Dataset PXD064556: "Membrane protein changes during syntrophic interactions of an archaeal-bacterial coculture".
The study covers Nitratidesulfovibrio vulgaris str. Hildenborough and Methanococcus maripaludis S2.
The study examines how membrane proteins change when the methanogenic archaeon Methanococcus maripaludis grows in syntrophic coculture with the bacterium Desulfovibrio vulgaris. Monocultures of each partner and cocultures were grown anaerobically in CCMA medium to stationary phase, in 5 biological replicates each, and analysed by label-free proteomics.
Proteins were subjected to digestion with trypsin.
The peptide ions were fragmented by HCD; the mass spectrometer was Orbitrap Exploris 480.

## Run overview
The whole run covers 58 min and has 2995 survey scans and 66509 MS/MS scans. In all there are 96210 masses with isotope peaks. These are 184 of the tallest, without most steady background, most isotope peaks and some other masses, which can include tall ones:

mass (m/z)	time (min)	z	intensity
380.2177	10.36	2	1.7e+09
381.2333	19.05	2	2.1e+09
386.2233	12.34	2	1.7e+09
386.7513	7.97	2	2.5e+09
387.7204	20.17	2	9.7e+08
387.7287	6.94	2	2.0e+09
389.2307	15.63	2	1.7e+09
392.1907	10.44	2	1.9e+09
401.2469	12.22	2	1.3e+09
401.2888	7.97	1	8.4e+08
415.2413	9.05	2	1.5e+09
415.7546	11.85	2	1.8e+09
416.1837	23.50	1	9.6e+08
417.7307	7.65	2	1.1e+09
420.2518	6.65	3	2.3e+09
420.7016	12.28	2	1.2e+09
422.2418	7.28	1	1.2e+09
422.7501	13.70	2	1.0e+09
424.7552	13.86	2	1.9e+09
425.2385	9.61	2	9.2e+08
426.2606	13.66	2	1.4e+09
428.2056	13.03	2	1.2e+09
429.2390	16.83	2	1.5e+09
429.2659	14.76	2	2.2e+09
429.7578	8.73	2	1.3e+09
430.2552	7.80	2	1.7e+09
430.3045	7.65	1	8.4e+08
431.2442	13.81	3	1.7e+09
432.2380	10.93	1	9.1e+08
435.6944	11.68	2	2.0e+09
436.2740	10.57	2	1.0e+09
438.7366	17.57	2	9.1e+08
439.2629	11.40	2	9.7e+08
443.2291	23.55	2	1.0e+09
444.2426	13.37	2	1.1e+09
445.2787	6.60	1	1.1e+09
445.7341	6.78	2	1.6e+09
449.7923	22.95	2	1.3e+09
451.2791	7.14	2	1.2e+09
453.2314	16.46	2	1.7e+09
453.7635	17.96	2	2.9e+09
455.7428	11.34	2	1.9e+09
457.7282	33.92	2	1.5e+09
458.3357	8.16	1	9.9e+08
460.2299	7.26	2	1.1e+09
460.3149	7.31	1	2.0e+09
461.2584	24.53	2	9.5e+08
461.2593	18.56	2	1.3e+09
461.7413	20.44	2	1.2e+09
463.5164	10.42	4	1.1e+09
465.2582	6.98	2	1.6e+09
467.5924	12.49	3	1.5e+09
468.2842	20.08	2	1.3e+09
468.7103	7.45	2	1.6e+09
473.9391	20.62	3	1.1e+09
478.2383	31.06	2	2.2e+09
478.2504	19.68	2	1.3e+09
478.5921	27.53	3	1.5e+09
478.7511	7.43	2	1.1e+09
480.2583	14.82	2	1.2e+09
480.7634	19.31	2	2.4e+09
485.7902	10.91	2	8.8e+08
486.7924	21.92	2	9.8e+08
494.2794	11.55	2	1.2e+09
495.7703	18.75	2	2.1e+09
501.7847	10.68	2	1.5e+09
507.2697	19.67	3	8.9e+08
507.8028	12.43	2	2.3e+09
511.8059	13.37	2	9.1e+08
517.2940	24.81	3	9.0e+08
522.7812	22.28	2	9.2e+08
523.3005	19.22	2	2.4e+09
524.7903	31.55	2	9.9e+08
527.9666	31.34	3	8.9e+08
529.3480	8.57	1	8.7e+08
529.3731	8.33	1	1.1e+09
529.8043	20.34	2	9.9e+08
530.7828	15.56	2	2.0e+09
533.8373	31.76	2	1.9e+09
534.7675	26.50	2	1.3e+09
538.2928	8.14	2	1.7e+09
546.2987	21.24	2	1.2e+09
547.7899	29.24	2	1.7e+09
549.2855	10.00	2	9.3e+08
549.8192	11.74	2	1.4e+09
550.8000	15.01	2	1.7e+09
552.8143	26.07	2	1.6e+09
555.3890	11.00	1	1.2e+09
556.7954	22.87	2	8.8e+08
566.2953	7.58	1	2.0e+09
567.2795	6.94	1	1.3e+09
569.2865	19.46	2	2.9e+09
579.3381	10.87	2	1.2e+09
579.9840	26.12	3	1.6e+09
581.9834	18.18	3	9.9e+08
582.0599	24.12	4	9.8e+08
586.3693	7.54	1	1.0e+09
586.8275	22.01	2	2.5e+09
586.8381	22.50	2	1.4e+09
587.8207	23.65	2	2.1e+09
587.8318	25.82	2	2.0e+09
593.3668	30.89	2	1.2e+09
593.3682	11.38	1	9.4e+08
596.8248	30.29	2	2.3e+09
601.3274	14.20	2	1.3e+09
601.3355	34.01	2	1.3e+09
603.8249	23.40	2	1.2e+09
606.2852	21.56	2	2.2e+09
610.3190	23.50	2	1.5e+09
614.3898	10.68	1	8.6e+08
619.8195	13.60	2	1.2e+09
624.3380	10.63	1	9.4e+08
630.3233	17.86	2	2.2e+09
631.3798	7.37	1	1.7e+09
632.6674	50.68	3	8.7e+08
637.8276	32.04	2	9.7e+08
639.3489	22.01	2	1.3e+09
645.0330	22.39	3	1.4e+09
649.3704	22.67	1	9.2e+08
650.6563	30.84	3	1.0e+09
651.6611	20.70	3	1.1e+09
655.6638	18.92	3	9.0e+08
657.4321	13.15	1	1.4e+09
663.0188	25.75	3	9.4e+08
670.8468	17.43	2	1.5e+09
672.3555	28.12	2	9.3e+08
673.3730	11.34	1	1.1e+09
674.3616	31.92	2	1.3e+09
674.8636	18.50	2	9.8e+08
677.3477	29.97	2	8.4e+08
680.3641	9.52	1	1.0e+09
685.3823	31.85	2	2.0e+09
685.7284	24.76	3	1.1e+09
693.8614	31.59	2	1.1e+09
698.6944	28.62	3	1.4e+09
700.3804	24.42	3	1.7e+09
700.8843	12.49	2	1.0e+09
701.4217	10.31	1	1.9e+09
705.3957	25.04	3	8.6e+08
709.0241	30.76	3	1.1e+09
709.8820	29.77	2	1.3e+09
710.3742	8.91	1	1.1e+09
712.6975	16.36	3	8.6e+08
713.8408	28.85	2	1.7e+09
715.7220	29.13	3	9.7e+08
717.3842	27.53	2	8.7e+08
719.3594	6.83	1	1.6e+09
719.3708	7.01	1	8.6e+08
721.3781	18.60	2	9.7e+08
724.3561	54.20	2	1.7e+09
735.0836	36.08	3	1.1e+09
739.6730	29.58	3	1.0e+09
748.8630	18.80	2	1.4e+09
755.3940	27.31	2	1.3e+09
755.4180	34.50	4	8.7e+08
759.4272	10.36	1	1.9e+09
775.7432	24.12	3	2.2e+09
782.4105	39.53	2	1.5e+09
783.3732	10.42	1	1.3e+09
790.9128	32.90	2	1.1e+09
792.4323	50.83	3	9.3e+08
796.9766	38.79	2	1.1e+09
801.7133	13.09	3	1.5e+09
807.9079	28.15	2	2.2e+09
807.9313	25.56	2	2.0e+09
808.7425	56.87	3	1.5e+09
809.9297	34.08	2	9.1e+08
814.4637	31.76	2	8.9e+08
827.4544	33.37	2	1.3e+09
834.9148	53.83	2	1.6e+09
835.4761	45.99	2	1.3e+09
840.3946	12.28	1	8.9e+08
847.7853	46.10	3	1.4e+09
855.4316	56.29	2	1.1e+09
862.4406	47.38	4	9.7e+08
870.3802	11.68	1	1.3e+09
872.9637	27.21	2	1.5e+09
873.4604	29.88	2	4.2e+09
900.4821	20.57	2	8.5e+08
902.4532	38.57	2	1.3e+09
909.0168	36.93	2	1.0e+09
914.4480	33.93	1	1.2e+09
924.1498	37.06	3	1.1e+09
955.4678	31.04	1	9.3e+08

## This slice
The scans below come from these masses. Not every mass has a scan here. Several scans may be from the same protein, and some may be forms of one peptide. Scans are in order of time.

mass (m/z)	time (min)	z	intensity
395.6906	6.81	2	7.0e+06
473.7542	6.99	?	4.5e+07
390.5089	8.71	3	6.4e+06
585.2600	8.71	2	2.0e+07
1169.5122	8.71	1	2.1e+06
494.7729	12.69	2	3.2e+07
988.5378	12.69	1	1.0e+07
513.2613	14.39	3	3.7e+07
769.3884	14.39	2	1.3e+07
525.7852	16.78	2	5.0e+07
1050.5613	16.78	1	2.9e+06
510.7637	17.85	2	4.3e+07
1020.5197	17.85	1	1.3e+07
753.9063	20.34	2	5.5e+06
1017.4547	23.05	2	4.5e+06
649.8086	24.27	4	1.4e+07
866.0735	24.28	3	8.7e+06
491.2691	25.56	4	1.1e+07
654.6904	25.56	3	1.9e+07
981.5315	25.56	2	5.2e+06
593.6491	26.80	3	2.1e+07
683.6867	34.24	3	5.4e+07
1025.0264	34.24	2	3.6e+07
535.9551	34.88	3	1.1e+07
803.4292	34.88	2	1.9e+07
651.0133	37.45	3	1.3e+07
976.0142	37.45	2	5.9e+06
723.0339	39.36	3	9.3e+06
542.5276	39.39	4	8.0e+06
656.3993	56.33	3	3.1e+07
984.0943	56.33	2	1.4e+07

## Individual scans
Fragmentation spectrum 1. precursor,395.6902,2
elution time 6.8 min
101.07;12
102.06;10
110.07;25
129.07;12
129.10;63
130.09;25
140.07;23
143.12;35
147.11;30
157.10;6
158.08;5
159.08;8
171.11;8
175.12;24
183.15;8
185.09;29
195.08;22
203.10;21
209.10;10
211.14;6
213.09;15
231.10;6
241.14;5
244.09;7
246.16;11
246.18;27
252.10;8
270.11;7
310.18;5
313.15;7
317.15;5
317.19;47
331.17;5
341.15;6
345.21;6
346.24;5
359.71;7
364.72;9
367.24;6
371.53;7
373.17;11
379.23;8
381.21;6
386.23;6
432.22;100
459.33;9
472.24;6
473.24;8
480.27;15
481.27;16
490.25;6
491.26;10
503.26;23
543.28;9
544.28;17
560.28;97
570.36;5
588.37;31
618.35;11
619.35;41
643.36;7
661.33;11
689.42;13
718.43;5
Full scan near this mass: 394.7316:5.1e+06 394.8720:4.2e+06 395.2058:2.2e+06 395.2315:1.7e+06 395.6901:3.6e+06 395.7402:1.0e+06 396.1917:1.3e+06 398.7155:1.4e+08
Sequence: ETGADAAR
Estimated confidence: very strong
What each peak is: a1 at 102.06; a2 at 203.10; b2-H2O at 213.09; b2 at 231.10; int(GAD) at 244.09; y2 at 246.16; b3-H2O at 270.11; y3 at 317.19; y7 2+ at 331.17; b4-H2O at 341.15; y4 at 432.22; y5 at 503.26; y6 at 560.28; y7 at 661.33

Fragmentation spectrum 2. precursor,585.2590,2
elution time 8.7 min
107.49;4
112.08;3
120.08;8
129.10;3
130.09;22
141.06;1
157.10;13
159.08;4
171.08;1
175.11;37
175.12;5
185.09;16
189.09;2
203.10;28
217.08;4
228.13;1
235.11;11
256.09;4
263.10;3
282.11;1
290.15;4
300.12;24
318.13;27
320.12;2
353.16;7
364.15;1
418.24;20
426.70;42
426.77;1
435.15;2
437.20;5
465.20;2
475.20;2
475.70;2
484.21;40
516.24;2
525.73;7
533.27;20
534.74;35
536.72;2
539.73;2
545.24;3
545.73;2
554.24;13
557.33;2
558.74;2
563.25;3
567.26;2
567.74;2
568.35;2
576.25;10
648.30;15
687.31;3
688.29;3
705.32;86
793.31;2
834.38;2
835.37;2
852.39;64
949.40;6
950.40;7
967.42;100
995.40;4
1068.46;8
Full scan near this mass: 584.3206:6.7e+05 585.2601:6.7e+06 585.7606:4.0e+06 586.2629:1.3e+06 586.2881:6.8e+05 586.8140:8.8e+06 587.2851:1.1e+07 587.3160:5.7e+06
Sequence: TTDFGDDKDR
Estimated confidence: very strong
What each peak is: immonium F at 120.08; y1 at 175.12; b2-H2O at 185.09; int(TD-CO) at 189.09; b2 at 203.10; int(TD) at 217.08; int(DF-CO) at 235.11; int(DF) at 263.10; y2 at 290.15; b3-H2O at 300.12; b3 at 318.13; int(DFG) at 320.12; y6 2+ at 353.16; int(TDF) at 364.15; y3 at 418.24; y7 2+ at 426.70; int(DFGD) at 435.15; a4 at 437.20; b4 at 465.20; y8-H2O 2+ at 475.20; y8-NH3 2+ at 475.70; y8 2+ at 484.21; y4-NH3 at 516.24; y9-H2O 2+ at 525.73; y4 at 533.27; y9 2+ at 534.74; precursor-H2O 2+ at 576.25; y5 at 648.30; y6-H2O at 687.31; y6-NH3 at 688.29; y6 at 705.32; y7-H2O at 834.38; y7-NH3 at 835.37; y7 at 852.39; y8-H2O at 949.40; y8-NH3 at 950.40; y8 at 967.42; b9 at 995.40; y9 at 1068.46

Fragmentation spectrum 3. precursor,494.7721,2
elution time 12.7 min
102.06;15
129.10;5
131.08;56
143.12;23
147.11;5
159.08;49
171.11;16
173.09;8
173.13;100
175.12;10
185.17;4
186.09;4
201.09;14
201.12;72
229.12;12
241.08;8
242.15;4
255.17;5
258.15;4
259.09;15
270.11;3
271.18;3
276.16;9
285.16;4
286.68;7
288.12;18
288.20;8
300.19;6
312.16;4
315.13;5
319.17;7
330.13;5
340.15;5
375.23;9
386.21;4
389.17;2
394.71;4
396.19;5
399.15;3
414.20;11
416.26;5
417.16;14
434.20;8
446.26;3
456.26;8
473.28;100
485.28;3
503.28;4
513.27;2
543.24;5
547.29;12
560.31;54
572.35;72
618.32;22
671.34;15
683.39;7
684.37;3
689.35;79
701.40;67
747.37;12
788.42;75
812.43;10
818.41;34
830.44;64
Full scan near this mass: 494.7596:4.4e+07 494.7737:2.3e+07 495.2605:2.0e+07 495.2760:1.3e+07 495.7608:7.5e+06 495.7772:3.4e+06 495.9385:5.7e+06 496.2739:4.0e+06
Sequence: SLVEGGAVEK
Estimated confidence: very strong
What each peak is: immonium E at 102.06; y1-H2O at 129.10; y1 at 147.11; a2 at 173.13; int(GGA) at 186.09; b2 at 201.12; y2-H2O at 258.15; y2 at 276.16; int(GGAV) at 285.16; b3 at 300.19; int(EGGA) at 315.13; y3 at 375.23; y8 2+ at 394.71; y4 at 446.26; y5 at 503.28; y6 at 560.31; y7-H2O at 671.34; y7 at 689.35; y8 at 788.42
Likely co-fragmented peptide: SAEEVGQLR/2 at m/z 494.76, with b2 at 159.08; y1 at 175.12; b3 at 288.12; y2 at 288.20; y3 at 416.26; b4 at 417.16; y4 at 473.28; y5 at 572.35; y6 at 701.40; y7 at 830.44

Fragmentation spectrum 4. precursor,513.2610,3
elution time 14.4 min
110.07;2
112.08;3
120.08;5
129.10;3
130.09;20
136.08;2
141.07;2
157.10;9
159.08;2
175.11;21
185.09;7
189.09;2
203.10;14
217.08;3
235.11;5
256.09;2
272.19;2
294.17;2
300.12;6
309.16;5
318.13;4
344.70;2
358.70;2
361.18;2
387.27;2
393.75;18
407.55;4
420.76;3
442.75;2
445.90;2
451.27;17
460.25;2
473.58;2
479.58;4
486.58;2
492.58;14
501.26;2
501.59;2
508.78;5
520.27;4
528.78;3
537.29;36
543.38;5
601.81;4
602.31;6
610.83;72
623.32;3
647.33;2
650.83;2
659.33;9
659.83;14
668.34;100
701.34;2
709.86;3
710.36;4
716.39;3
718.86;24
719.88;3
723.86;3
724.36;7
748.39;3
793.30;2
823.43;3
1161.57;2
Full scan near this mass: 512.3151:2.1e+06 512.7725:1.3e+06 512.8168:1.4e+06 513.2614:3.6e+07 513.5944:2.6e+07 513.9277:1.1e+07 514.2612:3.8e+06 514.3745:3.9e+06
Compared with scan 2, the neutral mass is about 368.26 Da heavier. Shared peaks include that scan's b2 and b3. Moved by the same mass, divided by the ion's charge: scan 2's y1 to 543.38 (y4 here), y6 2+ to 537.29 (y9 2+ here), y7 2+ to 610.83 (y10 2+ here), y8 2+ to 668.34 (y11 2+ here), y9 2+ to 718.86 (y12 2+ here).
Sequence: TTDFGDDKDRVLR
Estimated confidence: very strong
What each peak is: immonium F at 120.08; a2 at 175.11; b2-H2O at 185.09; int(TD-CO) at 189.09; b2 at 203.10; int(TD) at 217.08; y4 2+ at 272.19; b3-H2O at 300.12; b3 at 318.13; y3 at 387.27; y6 2+ at 393.75; y10 3+ at 407.55; y7-NH3 2+ at 442.75; y11 3+ at 445.90; y7 2+ at 451.27; y12 3+ at 479.58; y8 2+ at 508.78; y9-NH3 2+ at 528.78; y9 2+ at 537.29; y4 at 543.38; y10-H2O 2+ at 601.81; y10-NH3 2+ at 602.31; y10 2+ at 610.83; y11-H2O 2+ at 659.33; y11-NH3 2+ at 659.83; y11 2+ at 668.34; y12-H2O 2+ at 709.86; y12-H2O 2+ isotope at 710.36; y12 2+ at 718.86

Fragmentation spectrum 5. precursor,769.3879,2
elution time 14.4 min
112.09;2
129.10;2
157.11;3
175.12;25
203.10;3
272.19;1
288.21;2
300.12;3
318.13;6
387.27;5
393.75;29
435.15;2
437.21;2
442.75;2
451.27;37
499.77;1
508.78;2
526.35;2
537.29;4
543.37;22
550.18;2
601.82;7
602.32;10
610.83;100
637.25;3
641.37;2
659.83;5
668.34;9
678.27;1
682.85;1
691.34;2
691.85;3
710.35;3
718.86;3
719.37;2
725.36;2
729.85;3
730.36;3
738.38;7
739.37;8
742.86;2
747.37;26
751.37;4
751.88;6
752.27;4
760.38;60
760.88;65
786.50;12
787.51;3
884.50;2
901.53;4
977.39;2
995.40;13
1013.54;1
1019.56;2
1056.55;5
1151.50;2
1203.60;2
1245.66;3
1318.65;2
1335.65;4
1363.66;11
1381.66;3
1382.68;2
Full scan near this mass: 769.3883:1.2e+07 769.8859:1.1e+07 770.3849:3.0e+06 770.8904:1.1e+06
Same neutral mass as scan 4, in a different charge state and at about the same time. Shared peaks include that scan's y4, y6 2+, y7 2+, y8 2+, y9 2+, y10 2+, y11 2+ and y12 2+.
Sequence: TTDFGDDKDRVLR
Estimated confidence: very strong
What each peak is: immonium R-NH3 at 112.09; y1-H2O at 157.11; y1 at 175.12; b2 at 203.10; y2 at 288.21; b3-H2O at 300.12; b3 at 318.13; y3 at 387.27; y6 2+ at 393.75; int(DFGD) at 435.15; y7-NH3 2+ at 442.75; y7 2+ at 451.27; y8-H2O 2+ at 499.77; y8 2+ at 508.78; y4-NH3 at 526.35; y9 2+ at 537.29; y4 at 543.37; y10-H2O 2+ at 601.82; y10-NH3 2+ at 602.32; y10 2+ at 610.83; b6 at 637.25; y5-NH3 at 641.37; y11-NH3 2+ at 659.83; y11 2+ at 668.34; y12-NH3 2+ at 710.35; y12 2+ at 718.86; b7 at 752.27; precursor-H2O 2+ at 760.38; precursor-NH3 2+ at 760.88; y6 at 786.50; y7-NH3 at 884.50; y7 at 901.53; b9-H2O at 977.39; b9 at 995.40; y9-NH3 at 1056.55; b10 at 1151.50; y11-NH3 at 1318.65; b12 at 1363.66

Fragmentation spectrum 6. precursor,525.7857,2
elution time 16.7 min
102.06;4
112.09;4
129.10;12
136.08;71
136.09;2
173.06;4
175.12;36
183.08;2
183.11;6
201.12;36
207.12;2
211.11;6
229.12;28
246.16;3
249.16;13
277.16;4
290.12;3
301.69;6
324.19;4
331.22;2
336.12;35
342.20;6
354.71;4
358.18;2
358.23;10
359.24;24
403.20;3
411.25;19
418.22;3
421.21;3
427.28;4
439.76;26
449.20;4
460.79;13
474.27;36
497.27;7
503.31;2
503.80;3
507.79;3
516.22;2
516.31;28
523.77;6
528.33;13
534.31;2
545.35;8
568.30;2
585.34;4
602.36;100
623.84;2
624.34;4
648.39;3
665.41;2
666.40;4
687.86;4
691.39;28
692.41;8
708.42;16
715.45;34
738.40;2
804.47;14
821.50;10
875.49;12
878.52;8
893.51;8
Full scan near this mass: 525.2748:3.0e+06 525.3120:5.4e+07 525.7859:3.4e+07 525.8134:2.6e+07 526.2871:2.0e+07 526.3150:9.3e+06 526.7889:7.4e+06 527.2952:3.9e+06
Sequence: GDYIKDIAR
Estimated confidence: very strong
What each peak is: immonium R-NH3 at 112.09; immonium Y at 136.08; b2 at 173.06; y1 at 175.12; y2 at 246.16; int(YI-CO) at 249.16; int(YI) at 277.16; y5 2+ at 301.69; b3 at 336.12; y6 2+ at 358.23; y3 at 359.24; a4 at 421.21; y7 2+ at 439.76; b4 at 449.20; y4 at 474.27; y8 2+ at 497.27; y5-NH3 at 585.34; y5 at 602.36; y6 at 715.45; y7 at 878.52
Likely co-fragmented peptide: EVIYTLRR/2 at m/z 525.31, with b2 at 229.12; b3 at 342.20; y4 at 545.35; y5 at 708.42; y6 at 821.50

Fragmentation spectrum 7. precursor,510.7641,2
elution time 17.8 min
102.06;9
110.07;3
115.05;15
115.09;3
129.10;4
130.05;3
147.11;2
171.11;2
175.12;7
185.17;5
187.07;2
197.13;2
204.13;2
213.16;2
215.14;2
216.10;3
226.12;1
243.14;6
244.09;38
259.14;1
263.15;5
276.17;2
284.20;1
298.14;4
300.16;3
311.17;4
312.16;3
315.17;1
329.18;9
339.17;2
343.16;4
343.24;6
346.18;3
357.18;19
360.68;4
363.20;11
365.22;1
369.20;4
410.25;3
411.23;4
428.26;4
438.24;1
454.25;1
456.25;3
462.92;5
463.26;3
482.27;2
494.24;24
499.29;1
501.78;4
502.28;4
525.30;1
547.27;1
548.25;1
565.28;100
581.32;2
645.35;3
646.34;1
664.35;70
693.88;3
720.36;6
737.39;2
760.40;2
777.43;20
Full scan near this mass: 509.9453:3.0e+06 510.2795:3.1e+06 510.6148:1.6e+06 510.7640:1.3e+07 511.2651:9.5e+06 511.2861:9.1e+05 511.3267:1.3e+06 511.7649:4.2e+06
Sequence: GGELVAMSTR
Estimated confidence: very strong
What each peak is: immonium E at 102.06; b2 at 115.05; int(VA) at 171.11; y1 at 175.12; int(LV-CO) at 185.17; int(GE) at 187.07; int(LV) at 213.16; int(EL-CO) at 215.14; a3 at 216.10; int(EL) at 243.14; b3 at 244.09; y2-NH3 at 259.14; y2 at 276.17; int(LVA) at 284.20; int(GEL) at 300.16; a4 at 329.18; b4-H2O at 339.17; y3-NH3 at 346.18; b4 at 357.18; y3 at 363.20; b5-H2O at 438.24; b5 at 456.25; y4 at 494.24; y5-H2O at 547.27; y5-NH3 at 548.25; y5 at 565.28; y6-H2O at 646.34; y6 at 664.35; y7 at 777.43

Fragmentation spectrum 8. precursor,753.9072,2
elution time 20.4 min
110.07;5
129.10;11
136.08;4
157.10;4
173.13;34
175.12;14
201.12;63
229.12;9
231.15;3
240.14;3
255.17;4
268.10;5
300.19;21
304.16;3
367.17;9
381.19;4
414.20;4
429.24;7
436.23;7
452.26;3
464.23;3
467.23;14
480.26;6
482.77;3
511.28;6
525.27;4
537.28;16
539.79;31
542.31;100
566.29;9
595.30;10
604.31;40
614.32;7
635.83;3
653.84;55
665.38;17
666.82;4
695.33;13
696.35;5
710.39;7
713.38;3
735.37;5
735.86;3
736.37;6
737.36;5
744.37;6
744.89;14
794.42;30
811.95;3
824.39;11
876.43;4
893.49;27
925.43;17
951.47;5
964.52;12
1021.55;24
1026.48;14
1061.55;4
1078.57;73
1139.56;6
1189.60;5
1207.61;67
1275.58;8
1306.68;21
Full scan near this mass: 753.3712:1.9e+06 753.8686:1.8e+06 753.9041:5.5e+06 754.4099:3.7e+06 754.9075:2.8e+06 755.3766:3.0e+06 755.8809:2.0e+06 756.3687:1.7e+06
Compared with scan 3, the neutral mass is about 518.27 Da heavier. Shared peaks include that scan's b2 and b3. Shifted by that mass: that scan's y1 to 665.38 (y5 here), y2 to 794.42 (y6 here), y3 to 893.49 (y7 here), y4 to 964.52 (y8 here), y5 to 1021.55 (y9 here).
Sequence: SLVEGGAVEKTFNR
Estimated confidence: very strong
What each peak is: a2 at 173.13; y1 at 175.12; b2 at 201.12; int(VE) at 229.12; b3 at 300.19; b4 at 429.24; y3 at 436.23; y8 2+ at 482.77; y9 2+ at 511.28; y4 at 537.28; y10 2+ at 539.79; y11-H2O 2+ at 595.30; y11 2+ at 604.31; b7 at 614.32; y12 2+ at 653.84; y5 at 665.38; y13 2+ at 710.39; y6 at 794.42; y7 at 893.49; y8 at 964.52; y9 at 1021.55; y10-NH3 at 1061.55; y10 at 1078.57; y11-H2O at 1189.60; y11 at 1207.61; y12 at 1306.68

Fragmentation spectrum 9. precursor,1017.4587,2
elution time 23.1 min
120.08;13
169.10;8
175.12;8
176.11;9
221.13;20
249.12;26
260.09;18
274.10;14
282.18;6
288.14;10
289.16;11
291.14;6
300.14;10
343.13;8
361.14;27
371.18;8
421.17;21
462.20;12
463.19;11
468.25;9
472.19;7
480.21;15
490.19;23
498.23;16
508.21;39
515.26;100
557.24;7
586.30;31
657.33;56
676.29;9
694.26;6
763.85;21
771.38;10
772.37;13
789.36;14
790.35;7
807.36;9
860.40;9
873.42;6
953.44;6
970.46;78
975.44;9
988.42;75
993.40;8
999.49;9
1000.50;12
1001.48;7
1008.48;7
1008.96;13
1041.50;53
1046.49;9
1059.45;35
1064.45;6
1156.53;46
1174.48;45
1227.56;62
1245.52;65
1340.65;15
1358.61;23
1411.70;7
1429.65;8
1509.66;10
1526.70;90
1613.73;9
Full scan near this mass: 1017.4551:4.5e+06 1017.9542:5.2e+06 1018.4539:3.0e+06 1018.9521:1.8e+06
Sequence: no reliable match

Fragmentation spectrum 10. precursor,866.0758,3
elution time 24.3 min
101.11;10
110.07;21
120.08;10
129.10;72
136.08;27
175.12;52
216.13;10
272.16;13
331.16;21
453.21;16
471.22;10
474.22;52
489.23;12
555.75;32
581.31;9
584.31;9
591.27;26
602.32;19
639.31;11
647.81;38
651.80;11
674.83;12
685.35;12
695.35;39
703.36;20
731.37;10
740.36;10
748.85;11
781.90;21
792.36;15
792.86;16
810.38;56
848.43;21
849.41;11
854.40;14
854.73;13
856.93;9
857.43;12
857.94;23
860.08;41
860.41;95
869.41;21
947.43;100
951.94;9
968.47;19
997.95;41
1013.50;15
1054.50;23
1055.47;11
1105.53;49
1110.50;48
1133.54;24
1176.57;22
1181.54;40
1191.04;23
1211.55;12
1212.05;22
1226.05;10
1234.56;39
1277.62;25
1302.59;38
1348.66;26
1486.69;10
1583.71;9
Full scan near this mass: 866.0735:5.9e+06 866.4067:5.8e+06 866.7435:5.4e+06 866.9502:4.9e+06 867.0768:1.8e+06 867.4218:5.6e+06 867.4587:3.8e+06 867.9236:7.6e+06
Sequence: KSDGTLTYFSSDIAYHDNKYDR
Estimated confidence: very strong
What each peak is: a1 at 101.11; immonium H at 110.07; immonium F at 120.08; immonium Y at 136.08; y1 at 175.12; b2 at 216.13; b3 at 331.16; y3 at 453.21; b5-H2O at 471.22; y7 2+ at 474.22; b5 at 489.23; y8 2+ at 555.75; y4 at 581.31; b6-H2O at 584.31; y9 2+ at 591.27; b6 at 602.32; y10 2+ at 647.81; b12 2+ at 651.80; b7-H2O at 685.35; y5 at 695.35; b7 at 703.36; y12 2+ at 748.85; y13 2+ at 792.36; y13 2+ isotope at 792.86; y6 at 810.38; b8-NH3 at 849.41; precursor-H2O 3+ at 860.08; precursor-NH3 3+ at 860.41; y7 at 947.43; y16 2+ at 997.95; b9 at 1013.50; y17 2+ at 1054.50; y8 at 1110.50; y9 at 1181.54; y20 2+ at 1191.04; b21 2+ at 1211.55; b21 2+ isotope at 1212.05; y21-NH3 2+ at 1226.05; y21 2+ at 1234.56; b12 at 1302.59; y13 at 1583.71
Likely co-fragmented peptide: GITIATAHVEYETATR/2 at m/z 866.95, with b3 at 272.16; y6 at 740.36; y7 at 869.41; y8 at 968.47; y9 at 1105.53; y10 at 1176.57; y11 at 1277.62; y12 at 1348.66

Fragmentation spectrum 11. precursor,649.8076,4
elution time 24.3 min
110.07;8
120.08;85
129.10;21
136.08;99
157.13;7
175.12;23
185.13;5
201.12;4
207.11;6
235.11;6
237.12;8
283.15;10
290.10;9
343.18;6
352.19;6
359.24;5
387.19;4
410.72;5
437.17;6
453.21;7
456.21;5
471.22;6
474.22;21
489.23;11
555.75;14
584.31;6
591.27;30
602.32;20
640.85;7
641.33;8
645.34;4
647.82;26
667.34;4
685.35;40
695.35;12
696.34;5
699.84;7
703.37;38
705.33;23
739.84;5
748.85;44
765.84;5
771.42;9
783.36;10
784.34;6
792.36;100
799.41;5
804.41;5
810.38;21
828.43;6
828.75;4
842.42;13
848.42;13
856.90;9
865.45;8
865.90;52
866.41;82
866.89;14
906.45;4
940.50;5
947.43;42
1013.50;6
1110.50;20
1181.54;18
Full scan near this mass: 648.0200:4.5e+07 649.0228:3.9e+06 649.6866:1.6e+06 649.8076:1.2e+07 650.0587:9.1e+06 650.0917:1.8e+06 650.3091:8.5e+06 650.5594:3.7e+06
The same neutral mass as scan 10, at another charge and at about the same time. Recurring here: that scan's y7 2+, y8, y8 2+, y9, y9 2+, y10 2+, y12 2+ and y13 2+.
Sequence: KSDGTLTYFSSDIAYHDNKYDR
Estimated confidence: very strong
What each peak is: immonium H at 110.07; immonium F at 120.08; immonium Y at 136.08; int(IA-CO) at 157.13; y1 at 175.12; int(IA) at 185.13; int(FS-CO) at 207.11; int(FS) at 235.11; int(SSD) at 290.10; b7-H2O 2+ at 343.18; b7 2+ at 352.19; int(DGTL) at 387.19; int(FSSD) at 437.17; y3 at 453.21; b5-H2O at 471.22; y7 2+ at 474.22; b5 at 489.23; y8 2+ at 555.75; b6-H2O at 584.31; y9 2+ at 591.27; b6 at 602.32; y10 2+ at 647.82; b7-H2O at 685.35; y5 at 695.35; b7 at 703.37; y11 2+ at 705.33; y12-H2O 2+ at 739.84; y12 2+ at 748.85; y13-H2O 2+ at 783.36; y13 2+ at 792.36; y6 at 810.38; b8-H2O at 848.42; y14-H2O 2+ at 856.90; y14 2+ at 865.90; y7 at 947.43; b9 at 1013.50; y8 at 1110.50; y9 at 1181.54

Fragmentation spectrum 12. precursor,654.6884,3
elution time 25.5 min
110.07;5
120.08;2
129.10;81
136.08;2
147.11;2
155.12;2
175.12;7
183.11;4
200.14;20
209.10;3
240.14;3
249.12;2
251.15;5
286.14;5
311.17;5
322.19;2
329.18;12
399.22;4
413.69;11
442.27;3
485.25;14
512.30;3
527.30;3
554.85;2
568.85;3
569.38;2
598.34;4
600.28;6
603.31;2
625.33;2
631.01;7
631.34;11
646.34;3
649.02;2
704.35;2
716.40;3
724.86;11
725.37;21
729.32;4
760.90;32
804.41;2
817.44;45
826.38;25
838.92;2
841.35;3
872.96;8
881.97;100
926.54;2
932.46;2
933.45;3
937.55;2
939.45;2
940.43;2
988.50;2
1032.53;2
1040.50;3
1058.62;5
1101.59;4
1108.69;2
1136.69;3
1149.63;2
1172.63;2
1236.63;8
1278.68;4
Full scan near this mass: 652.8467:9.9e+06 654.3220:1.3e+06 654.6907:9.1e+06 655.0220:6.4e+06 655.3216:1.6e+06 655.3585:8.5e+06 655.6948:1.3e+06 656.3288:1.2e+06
Sequence: AKELAGRPVTLPEDFYR
Estimated confidence: very strong
What each peak is: immonium F at 120.08; immonium Y at 136.08; y1 at 175.12; b2-NH3 at 183.11; b2 at 200.14; b3-H2O at 311.17; b3 at 329.18; y6 2+ at 413.69; b4 at 442.27; y3 at 485.25; b10 2+ at 512.30; b11 2+ at 568.85; y4 at 600.28; y16 3+ at 631.01; y16 3+ isotope at 631.34; y12 2+ at 725.37; y5 at 729.32; y13 2+ at 760.90; y14 2+ at 817.44; y6 at 826.38; y15-H2O 2+ at 872.96; y15 2+ at 881.97; y7 at 939.45; y8 at 1040.50; a11 at 1108.69; b11 at 1136.69; y10 at 1236.63

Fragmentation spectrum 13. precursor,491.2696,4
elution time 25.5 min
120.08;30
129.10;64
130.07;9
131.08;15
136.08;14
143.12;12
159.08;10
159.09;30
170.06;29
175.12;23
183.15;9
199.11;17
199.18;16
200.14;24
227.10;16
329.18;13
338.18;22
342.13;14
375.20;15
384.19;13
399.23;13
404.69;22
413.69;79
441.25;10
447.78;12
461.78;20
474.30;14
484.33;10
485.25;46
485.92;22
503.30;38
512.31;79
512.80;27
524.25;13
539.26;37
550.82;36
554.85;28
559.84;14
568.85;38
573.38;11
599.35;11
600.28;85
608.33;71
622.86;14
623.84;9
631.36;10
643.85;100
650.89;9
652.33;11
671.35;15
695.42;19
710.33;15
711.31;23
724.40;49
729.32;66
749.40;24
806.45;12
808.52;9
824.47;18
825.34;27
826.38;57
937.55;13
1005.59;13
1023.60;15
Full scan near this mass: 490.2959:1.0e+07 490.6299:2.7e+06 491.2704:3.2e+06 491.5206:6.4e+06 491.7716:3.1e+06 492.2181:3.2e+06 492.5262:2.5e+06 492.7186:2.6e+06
The same neutral mass as scan 12, at another charge and at about the same time. The peaks in common include scan 12's b10 2+, b11 2+, y1, y3, y4, y5, y6 and y6 2+.
Sequence: AKELAGRPVTLPEDFYR
Estimated confidence: very strong
What each peak is: immonium F at 120.08; immonium Y at 136.08; y1 at 175.12; int(PE-CO) at 199.11; b2 at 200.14; int(PE) at 227.10; b3 at 329.18; y2 at 338.18; int(PED) at 342.13; y6-H2O 2+ at 404.69; y6 2+ at 413.69; b9 2+ at 461.78; y3 at 485.25; b10-H2O 2+ at 503.30; b10 2+ at 512.31; b11-H2O 2+ at 559.84; b11 2+ at 568.85; y4 at 600.28; y5-H2O at 711.31; y5 at 729.32; b8-NH3 at 806.45; y6 at 826.38; b10-H2O at 1005.59; b10 at 1023.60
Likely co-fragmented peptide: REILPDPLYNSR/3 at m/z 491.61, with b3 at 399.23; y4 at 539.26; b6 at 724.40; y6 at 749.40

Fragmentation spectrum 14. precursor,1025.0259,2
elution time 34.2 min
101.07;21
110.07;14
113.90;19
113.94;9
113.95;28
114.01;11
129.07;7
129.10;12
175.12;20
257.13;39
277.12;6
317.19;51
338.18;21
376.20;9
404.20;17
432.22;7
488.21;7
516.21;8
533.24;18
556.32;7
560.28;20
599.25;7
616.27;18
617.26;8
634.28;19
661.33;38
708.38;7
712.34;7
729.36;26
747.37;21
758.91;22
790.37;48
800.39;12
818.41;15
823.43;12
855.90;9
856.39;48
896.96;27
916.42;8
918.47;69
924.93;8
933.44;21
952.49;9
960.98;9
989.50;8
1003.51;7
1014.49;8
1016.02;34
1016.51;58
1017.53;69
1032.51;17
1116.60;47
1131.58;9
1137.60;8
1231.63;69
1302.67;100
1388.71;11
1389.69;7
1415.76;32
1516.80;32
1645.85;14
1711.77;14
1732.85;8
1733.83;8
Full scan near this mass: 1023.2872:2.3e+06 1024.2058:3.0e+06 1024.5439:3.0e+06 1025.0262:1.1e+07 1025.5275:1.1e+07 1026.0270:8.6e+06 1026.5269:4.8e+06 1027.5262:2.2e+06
Against scan 1, the neutral mass is about 1258.67 Da heavier. Recurring here: scan 1's y3, y4, y6 and y7.
Sequence: AGQFETLADVVKETGADAAR
Estimated confidence: very strong
What each peak is: a2 at 101.07; b2 at 129.07; y1 at 175.12; b3 at 257.13; int(FE) at 277.12; y3 at 317.19; a4 at 376.20; b4 at 404.20; y4 at 432.22; b5-NH3 at 516.21; b5 at 533.24; y6 at 560.28; b6-H2O at 616.27; b6-NH3 at 617.26; b6 at 634.28; y7 at 661.33; y14 2+ at 708.38; b7-H2O at 729.36; b7 at 747.37; y15 2+ at 758.91; y8 at 790.37; b8-H2O at 800.39; b8 at 818.41; y16 2+ at 823.43; y17 2+ at 896.96; y9 at 918.47; b9 at 933.44; y18 2+ at 960.98; y19 2+ at 989.50; b10-H2O at 1014.49; precursor-H2O 2+ at 1016.02; precursor-NH3 2+ at 1016.51; y10 at 1017.53; b10 at 1032.51; y11 at 1116.60; b11 at 1131.58; y12 at 1231.63; y13 at 1302.67; b13 at 1388.71; y14 at 1415.76; y15 at 1516.80; y16 at 1645.85; b17 at 1732.85

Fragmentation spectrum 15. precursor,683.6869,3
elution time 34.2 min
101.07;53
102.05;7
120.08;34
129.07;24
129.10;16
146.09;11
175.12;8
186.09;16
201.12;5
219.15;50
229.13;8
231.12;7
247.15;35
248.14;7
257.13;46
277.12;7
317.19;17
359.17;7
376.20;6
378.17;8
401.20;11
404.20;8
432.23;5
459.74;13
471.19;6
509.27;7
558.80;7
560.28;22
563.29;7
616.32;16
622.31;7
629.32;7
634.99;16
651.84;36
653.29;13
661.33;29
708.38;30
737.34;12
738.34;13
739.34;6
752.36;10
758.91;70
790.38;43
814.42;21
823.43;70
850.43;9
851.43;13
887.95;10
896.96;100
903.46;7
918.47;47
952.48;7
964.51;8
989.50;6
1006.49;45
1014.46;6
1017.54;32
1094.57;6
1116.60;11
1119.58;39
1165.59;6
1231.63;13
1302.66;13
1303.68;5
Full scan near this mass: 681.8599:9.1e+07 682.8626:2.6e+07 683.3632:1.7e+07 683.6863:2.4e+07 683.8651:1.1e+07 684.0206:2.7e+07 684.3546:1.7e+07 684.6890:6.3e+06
The same neutral mass as scan 14, at another charge and at about the same time. Shared peaks include that scan's y11, y12, y13, y14 2+, y15 2+, y16 2+, y17 2+ and y19 2+.
Sequence: AGQFETLADVVKETGADAAR
Estimated confidence: very strong
What each peak is: a2 at 101.07; immonium E at 102.05; immonium F at 120.08; b2 at 129.07; y1 at 175.12; int(GQ) at 186.09; a3 at 229.13; b3 at 257.13; int(FE) at 277.12; y3 at 317.19; a4 at 376.20; int(FET) at 378.17; int(TLAD) at 401.20; b4 at 404.20; y9 2+ at 459.74; y10 2+ at 509.27; y11 2+ at 558.80; y6 at 560.28; y12 2+ at 616.32; y13 2+ at 651.84; y7 at 661.33; y14 2+ at 708.38; y15 2+ at 758.91; y8 at 790.38; y16-H2O 2+ at 814.42; y16 2+ at 823.43; y17-H2O 2+ at 887.95; y17 2+ at 896.96; y9 at 918.47; y18-NH3 2+ at 952.48; y19 2+ at 989.50; y10 at 1017.54; y11 at 1116.60; y12 at 1231.63; y13 at 1302.66
Likely co-fragmented peptide: TVHPPLEEMDFVEDYAR/3 at m/z 683.32, with b2 at 201.12; y5 at 653.29; y6 at 752.36; b8 at 903.46; y8 at 1014.46

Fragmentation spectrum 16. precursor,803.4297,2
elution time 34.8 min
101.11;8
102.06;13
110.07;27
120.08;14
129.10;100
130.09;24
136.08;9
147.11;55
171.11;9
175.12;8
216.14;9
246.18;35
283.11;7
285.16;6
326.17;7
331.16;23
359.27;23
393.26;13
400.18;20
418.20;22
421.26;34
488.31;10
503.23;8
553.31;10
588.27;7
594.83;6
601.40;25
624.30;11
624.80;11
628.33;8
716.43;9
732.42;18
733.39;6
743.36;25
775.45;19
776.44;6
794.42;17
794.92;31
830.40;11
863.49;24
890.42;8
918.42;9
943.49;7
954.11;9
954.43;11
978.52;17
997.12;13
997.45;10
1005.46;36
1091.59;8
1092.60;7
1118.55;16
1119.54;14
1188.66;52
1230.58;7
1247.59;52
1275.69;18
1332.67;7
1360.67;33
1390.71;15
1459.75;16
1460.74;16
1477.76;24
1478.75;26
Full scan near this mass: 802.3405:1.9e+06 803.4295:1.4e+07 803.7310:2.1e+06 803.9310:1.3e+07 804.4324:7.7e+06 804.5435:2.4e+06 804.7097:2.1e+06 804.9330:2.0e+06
Sequence: KSDSPLDFDLELVK
Estimated confidence: very strong
What each peak is: a1 at 101.11; immonium E at 102.06; immonium F at 120.08; y1-H2O at 129.10; y1-NH3 at 130.09; y1 at 147.11; b2 at 216.14; y2 at 246.18; int(PLD) at 326.17; b3 at 331.16; y3 at 359.27; b4-H2O at 400.18; b4 at 418.20; y4 at 488.31; b9 2+ at 503.23; int(PLDFD) at 588.27; y10 2+ at 594.83; y5 at 601.40; b11 2+ at 624.30; b11 2+ isotope at 624.80; b6 at 628.33; y6 at 716.43; b7 at 743.36; precursor-H2O 2+ at 794.42; precursor-NH3 2+ at 794.92; y7 at 863.49; b8 at 890.42; y8 at 978.52; b9 at 1005.46; b10 at 1118.55; y10 at 1188.66; b11 at 1247.59; y11 at 1275.69; a12 at 1332.67; b12 at 1360.67; y12 at 1390.71; b13 at 1459.75; b13 isotope at 1460.74; y13 at 1477.76

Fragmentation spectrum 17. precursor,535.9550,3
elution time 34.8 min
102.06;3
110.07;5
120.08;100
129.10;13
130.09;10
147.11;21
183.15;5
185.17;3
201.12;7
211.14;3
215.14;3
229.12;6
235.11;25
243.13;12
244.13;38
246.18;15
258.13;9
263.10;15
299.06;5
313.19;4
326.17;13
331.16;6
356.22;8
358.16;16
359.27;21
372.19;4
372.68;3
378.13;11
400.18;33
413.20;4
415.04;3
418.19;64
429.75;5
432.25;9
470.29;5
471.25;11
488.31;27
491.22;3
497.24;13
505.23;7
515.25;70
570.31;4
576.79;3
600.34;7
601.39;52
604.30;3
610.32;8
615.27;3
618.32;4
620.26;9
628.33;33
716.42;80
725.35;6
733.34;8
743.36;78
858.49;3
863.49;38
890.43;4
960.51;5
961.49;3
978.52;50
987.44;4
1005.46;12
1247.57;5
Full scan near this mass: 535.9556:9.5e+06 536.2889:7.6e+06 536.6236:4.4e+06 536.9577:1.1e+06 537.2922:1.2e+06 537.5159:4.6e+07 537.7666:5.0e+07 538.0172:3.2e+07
Same neutral mass as scan 16, in a different charge state and at about the same time. The peaks in common include that scan's y1, y2, y3, y4, y5, y6, y7 and y8.
Sequence: KSDSPLDFDLELVK
Estimated confidence: very strong
What each peak is: immonium E at 102.06; immonium F at 120.08; y1-H2O at 129.10; y1-NH3 at 130.09; y1 at 147.11; int(PL-CO) at 183.15; int(LD-CO) at 201.12; int(PL) at 211.14; int(LE-CO) at 215.14; int(LD) at 229.12; int(DF-CO) at 235.11; int(LE) at 243.13; y2 at 246.18; b5 2+ at 258.13; int(DF) at 263.10; int(PLD) at 326.17; b3 at 331.16; int(LEL) at 356.22; int(DLE) at 358.16; y3 at 359.27; int(DFD) at 378.13; b4-H2O at 400.18; int(DSPL) at 413.20; b4 at 418.19; y7 2+ at 432.25; y4-H2O at 470.29; int(DLEL) at 471.25; y4 at 488.31; int(LDFD) at 491.22; b5-H2O at 497.24; int(FDLE) at 505.23; b5 at 515.25; a6 at 600.34; y5 at 601.39; b6-H2O at 610.32; b6 at 628.33; y6 at 716.42; b7-H2O at 725.35; b7 at 743.36; y7 at 863.49; b8 at 890.43; y8-H2O at 960.51; y8-NH3 at 961.49; y8 at 978.52; b9-H2O at 987.44; b9 at 1005.46; b11 at 1247.57

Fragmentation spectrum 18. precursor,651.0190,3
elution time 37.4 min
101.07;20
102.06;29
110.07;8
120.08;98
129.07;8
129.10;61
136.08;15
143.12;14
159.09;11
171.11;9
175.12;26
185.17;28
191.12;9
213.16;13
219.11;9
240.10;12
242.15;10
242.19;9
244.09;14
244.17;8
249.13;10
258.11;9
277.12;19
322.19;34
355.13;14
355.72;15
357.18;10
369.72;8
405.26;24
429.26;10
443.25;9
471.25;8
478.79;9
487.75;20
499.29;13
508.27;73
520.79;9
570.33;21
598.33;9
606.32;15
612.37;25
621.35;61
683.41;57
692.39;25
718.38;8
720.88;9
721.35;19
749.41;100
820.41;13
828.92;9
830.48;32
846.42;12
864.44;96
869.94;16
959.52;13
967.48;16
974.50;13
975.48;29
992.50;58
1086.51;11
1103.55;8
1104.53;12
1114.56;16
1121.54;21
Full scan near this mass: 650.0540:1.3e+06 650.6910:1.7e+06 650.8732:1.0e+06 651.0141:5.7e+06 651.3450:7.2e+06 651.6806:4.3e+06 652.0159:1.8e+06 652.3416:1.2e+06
Sequence: LKEAGLAFEQDGALWFR
Estimated confidence: strong
What each peak is: immonium Q at 101.07; immonium E at 102.06; immonium F at 120.08; int(AG) at 129.07; int(GL-CO) at 143.12; immonium W at 159.09; int(GL) at 171.11; y1 at 175.12; int(AF-CO) at 191.12; int(AF) at 219.11; int(EQ-H2O) at 240.10; int(AGL) at 242.15; b2 at 242.19; int(QD) at 244.09; int(FE-CO) at 249.13; int(EQ) at 258.11; int(FE) at 277.12; y2 at 322.19; int(DGAL) at 357.18; y8-H2O 2+ at 487.75; b5 at 499.29; y3 at 508.27; b6 at 612.37; y4 at 621.35; b7 at 683.41; y5 at 692.39; y6 at 749.41; b8 at 830.48; y7-H2O at 846.42; y7 at 864.44; b9 at 959.52; y8-NH3 at 975.48; y8 at 992.50; y9 at 1121.54

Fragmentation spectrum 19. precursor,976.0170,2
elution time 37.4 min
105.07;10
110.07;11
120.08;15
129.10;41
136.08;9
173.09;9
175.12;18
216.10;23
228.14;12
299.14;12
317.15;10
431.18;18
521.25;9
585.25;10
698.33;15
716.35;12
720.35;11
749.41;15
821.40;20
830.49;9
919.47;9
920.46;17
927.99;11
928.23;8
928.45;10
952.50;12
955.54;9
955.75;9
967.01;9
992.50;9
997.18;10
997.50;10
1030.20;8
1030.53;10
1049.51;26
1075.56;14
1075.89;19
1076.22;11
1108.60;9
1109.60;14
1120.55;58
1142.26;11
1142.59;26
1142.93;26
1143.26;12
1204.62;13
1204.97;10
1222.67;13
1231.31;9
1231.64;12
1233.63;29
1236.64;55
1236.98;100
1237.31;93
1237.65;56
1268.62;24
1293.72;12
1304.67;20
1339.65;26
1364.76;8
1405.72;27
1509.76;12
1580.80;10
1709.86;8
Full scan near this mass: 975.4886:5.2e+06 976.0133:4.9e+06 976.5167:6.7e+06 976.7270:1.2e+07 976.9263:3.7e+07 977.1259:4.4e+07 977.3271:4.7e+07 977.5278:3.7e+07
Same neutral mass as scan 18, at another charge and at about the same time. Shared peaks include scan 18's b8, y1, y6 and y8.
Sequence: LKEAGLAFEQDGALWFR
Estimated confidence: strong
What each peak is: immonium F at 120.08; y1 at 175.12; y6 at 749.41; b8 at 830.49; y16 2+ at 919.47; precursor-H2O 2+ at 967.01; y8 at 992.50; y10 at 1268.62; y11 at 1339.65; y13 at 1509.76; y14 at 1580.80; y15 at 1709.86

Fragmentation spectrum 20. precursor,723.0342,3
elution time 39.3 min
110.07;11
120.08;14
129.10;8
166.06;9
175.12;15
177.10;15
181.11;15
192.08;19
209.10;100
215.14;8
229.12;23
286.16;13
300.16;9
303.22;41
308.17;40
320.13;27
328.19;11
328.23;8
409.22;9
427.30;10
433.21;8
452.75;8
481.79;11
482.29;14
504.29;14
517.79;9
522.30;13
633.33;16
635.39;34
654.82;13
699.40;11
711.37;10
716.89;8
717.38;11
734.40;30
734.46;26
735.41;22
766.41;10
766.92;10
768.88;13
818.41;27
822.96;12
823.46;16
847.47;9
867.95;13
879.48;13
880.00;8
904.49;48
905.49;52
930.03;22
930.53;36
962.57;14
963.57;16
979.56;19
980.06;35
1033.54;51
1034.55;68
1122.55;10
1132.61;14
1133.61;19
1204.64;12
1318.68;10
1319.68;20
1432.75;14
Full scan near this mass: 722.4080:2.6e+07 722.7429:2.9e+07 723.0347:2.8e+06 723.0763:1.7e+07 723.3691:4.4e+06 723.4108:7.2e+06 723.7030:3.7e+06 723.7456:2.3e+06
Sequence: GFDLVVDIWGADHHGYIPR
Estimated confidence: strong
What each peak is: immonium H at 110.07; immonium F at 120.08; y1 at 175.12; a2 at 177.10; b3 at 320.13; b4 at 433.21; y11 2+ at 654.82; y12 2+ at 711.37; y13 2+ at 768.88; y14 2+ at 818.41; y15 2+ at 867.95; y10 at 1122.55
Likely co-fragmented peptide: AHVTLLVLDAVEGITSQDKR/3 at m/z 722.41, with b2 at 209.10; y2 at 303.22; b3 at 308.17; b4 at 409.22; b5 at 522.30; y5 at 633.33; b6 at 635.39; b7 at 734.46; y7 at 847.47; y8 at 904.49; b9 at 962.57; y10 at 1132.61

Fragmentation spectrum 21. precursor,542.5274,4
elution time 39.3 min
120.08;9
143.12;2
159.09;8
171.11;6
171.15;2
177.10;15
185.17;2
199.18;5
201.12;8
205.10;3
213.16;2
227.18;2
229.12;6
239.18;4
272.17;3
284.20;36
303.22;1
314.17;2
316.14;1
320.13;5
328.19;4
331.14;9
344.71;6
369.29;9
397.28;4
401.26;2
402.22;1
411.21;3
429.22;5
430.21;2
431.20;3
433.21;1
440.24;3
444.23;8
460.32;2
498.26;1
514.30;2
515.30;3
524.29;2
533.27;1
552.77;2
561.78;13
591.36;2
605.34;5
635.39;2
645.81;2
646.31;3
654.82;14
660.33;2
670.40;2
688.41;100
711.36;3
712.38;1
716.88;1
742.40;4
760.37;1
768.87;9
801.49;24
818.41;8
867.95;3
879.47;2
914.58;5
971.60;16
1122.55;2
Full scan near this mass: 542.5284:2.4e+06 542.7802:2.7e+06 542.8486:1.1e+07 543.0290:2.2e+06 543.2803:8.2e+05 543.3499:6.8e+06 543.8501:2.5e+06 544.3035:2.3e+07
The same neutral mass as scan 20, at another charge and at about the same time. The peaks in common include that scan's b3, b4, y10, y11 2+, y12 2+, y13 2+, y14 2+ and y15 2+.
Sequence: GFDLVVDIWGADHHGYIPR
Estimated confidence: very strong
What each peak is: immonium F at 120.08; immonium W at 159.09; a2 at 177.10; b2 at 205.10; y2 at 272.17; int(VVD) at 314.17; b3 at 320.13; int(DLV) at 328.19; b4 at 433.21; y7 2+ at 440.24; y9 2+ at 533.27; y10-H2O 2+ at 552.77; y10 2+ at 561.78; y5 at 605.34; y11-H2O 2+ at 645.81; y11-NH3 2+ at 646.31; y11 2+ at 654.82; y12 2+ at 711.36; y6 at 742.40; y13 2+ at 768.87; y14 2+ at 818.41; y15 2+ at 867.95; y7 at 879.47; y10 at 1122.55
Likely co-fragmented peptide: LGIIPMSILK/2 at m/z 542.85, with b2 at 171.11; b3 at 284.20; b4 at 397.28; y4 at 460.32; y5 at 591.36; y6 at 688.41; y7 at 801.49; y8 at 914.58; y9 at 971.60

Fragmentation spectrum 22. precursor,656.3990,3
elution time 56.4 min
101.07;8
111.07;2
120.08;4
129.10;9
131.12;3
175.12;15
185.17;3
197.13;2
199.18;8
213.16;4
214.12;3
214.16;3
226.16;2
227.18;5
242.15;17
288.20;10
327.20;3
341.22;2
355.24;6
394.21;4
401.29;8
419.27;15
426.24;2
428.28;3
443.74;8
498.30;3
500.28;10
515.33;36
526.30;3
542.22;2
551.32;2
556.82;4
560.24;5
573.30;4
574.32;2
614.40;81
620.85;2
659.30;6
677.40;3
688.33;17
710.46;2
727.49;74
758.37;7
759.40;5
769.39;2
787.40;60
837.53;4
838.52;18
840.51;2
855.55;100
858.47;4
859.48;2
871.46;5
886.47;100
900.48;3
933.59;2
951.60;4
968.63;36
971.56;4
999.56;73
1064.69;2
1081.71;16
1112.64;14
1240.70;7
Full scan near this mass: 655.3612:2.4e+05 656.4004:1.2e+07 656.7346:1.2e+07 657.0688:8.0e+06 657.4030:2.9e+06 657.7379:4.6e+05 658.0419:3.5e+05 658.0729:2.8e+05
Sequence: KPEAFDVVLIQLVNLLR
Estimated confidence: very strong
What each peak is: immonium Q at 101.07; immonium F at 120.08; y1 at 175.12; int(VL-CO) at 185.17; int(LI-CO) at 199.18; int(VL) at 213.16; int(VN) at 214.12; int(IQ-CO) at 214.16; b2 at 226.16; int(LI) at 227.18; int(IQ) at 242.15; y2 at 288.20; a3 at 327.20; int(QLV) at 341.22; int(LIQ) at 355.24; b7 2+ at 394.21; y3 at 401.29; b4 at 426.24; y7 2+ at 428.28; b8 2+ at 443.74; y4-NH3 at 498.30; b9 2+ at 500.28; y4 at 515.33; b10 2+ at 556.82; int(PEAFD) at 560.24; b5 at 573.30; y5 at 614.40; b11 2+ at 620.85; int(PEAFDV) at 659.30; b12 2+ at 677.40; b6 at 688.33; y6-NH3 at 710.46; y6 at 727.49; b7-H2O at 769.39; b7 at 787.40; y7-NH3 at 838.52; y7 at 855.55; b8 at 886.47; y8-NH3 at 951.60; y8 at 968.63; a9 at 971.56; b9 at 999.56; y9-NH3 at 1064.69; y9 at 1081.71; b10 at 1112.64; b11 at 1240.70

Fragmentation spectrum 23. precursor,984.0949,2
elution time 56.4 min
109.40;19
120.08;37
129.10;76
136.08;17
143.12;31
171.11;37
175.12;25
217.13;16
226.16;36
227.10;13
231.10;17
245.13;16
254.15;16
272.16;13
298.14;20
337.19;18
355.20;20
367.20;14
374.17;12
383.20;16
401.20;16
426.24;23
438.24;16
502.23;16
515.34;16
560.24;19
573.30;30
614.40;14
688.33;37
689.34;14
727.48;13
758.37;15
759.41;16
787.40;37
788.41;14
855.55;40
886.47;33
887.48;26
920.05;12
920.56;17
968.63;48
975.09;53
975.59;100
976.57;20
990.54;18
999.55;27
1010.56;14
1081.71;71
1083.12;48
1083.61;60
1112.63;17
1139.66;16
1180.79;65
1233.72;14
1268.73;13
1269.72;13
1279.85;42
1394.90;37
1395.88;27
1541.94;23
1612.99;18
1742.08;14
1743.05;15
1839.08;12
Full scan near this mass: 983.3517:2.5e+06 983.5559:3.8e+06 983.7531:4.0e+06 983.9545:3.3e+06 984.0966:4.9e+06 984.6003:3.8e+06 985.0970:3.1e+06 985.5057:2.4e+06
The same neutral mass as scan 22, in a different charge state and at about the same time. Recurring here: scan 22's b9, y1, y4, y5, y6, y7, y8 and y9.
Sequence: KPEAFDVVLIQLVNLLR
Estimated confidence: very strong
What each peak is: immonium F at 120.08; y1 at 175.12; b2 at 226.16; int(PE) at 227.10; int(PEA) at 298.14; b3-H2O at 337.19; b3 at 355.20; b4 at 426.24; y4 at 515.34; int(PEAFD) at 560.24; b5 at 573.30; y5 at 614.40; b6 at 688.33; y6 at 727.48; a7 at 759.41; b7 at 787.40; y7 at 855.55; b8 at 886.47; y16 2+ at 920.05; y8 at 968.63; precursor-H2O 2+ at 975.09; precursor-NH3 2+ at 975.59; b9 at 999.55; y9 at 1081.71; y10 at 1180.79; y11 at 1279.85; y13 at 1541.94; y14 at 1612.99; y16 at 1839.08

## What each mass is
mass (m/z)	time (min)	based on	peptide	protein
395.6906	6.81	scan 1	ETGADAAR	argS
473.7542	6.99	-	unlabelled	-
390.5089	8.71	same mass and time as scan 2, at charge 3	TTDFGDDKDR	argS
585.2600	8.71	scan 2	TTDFGDDKDR	argS
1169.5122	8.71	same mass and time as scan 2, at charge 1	TTDFGDDKDR	argS
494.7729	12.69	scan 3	SLVEGGAVEK	argS
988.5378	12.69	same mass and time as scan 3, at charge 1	SLVEGGAVEK	argS
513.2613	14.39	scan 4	TTDFGDDKDRVLR	argS
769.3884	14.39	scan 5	TTDFGDDKDRVLR	argS
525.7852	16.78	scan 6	GDYIKDIAR	argS
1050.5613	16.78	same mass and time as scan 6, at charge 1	GDYIKDIAR	argS
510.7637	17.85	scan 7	GGELVAMSTR	argS
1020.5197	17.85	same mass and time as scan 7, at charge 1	GGELVAMSTR	argS
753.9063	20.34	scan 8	SLVEGGAVEKTFNR	argS
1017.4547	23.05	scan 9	unlabelled	-
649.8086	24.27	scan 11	KSDGTLTYFSSDIAYHDNKYDR	argS
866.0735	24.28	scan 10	KSDGTLTYFSSDIAYHDNKYDR	argS
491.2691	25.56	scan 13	AKELAGRPVTLPEDFYR	argS
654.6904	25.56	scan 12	AKELAGRPVTLPEDFYR	argS
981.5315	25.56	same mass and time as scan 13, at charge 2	AKELAGRPVTLPEDFYR	argS
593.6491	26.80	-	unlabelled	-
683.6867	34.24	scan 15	AGQFETLADVVKETGADAAR	argS
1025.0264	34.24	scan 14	AGQFETLADVVKETGADAAR	argS
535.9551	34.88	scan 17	KSDSPLDFDLELVK	argS
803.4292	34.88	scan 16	KSDSPLDFDLELVK	argS
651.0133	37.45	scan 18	LKEAGLAFEQDGALWFR	argS
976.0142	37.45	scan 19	LKEAGLAFEQDGALWFR	argS
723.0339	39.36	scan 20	GFDLVVDIWGADHHGYIPR	argS
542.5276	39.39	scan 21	GFDLVVDIWGADHHGYIPR	argS
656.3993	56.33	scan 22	KPEAFDVVLIQLVNLLR	argS
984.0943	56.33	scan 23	KPEAFDVVLIQLVNLLR	argS

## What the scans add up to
- Scans 1, 2, 3, 4, 5, 6, 7, 8, 10, 11, 12, 13, 14, 15, 16, 17, 18, 19, 20, 21, 22 and 23: 14 peptides of Arginine--tRNA ligase (argS, Q72CN5, Nitratidesulfovibrio vulgaris). These scans cover residues 180-205, 257-341, 352-398 and 405-418 of its 551 residues.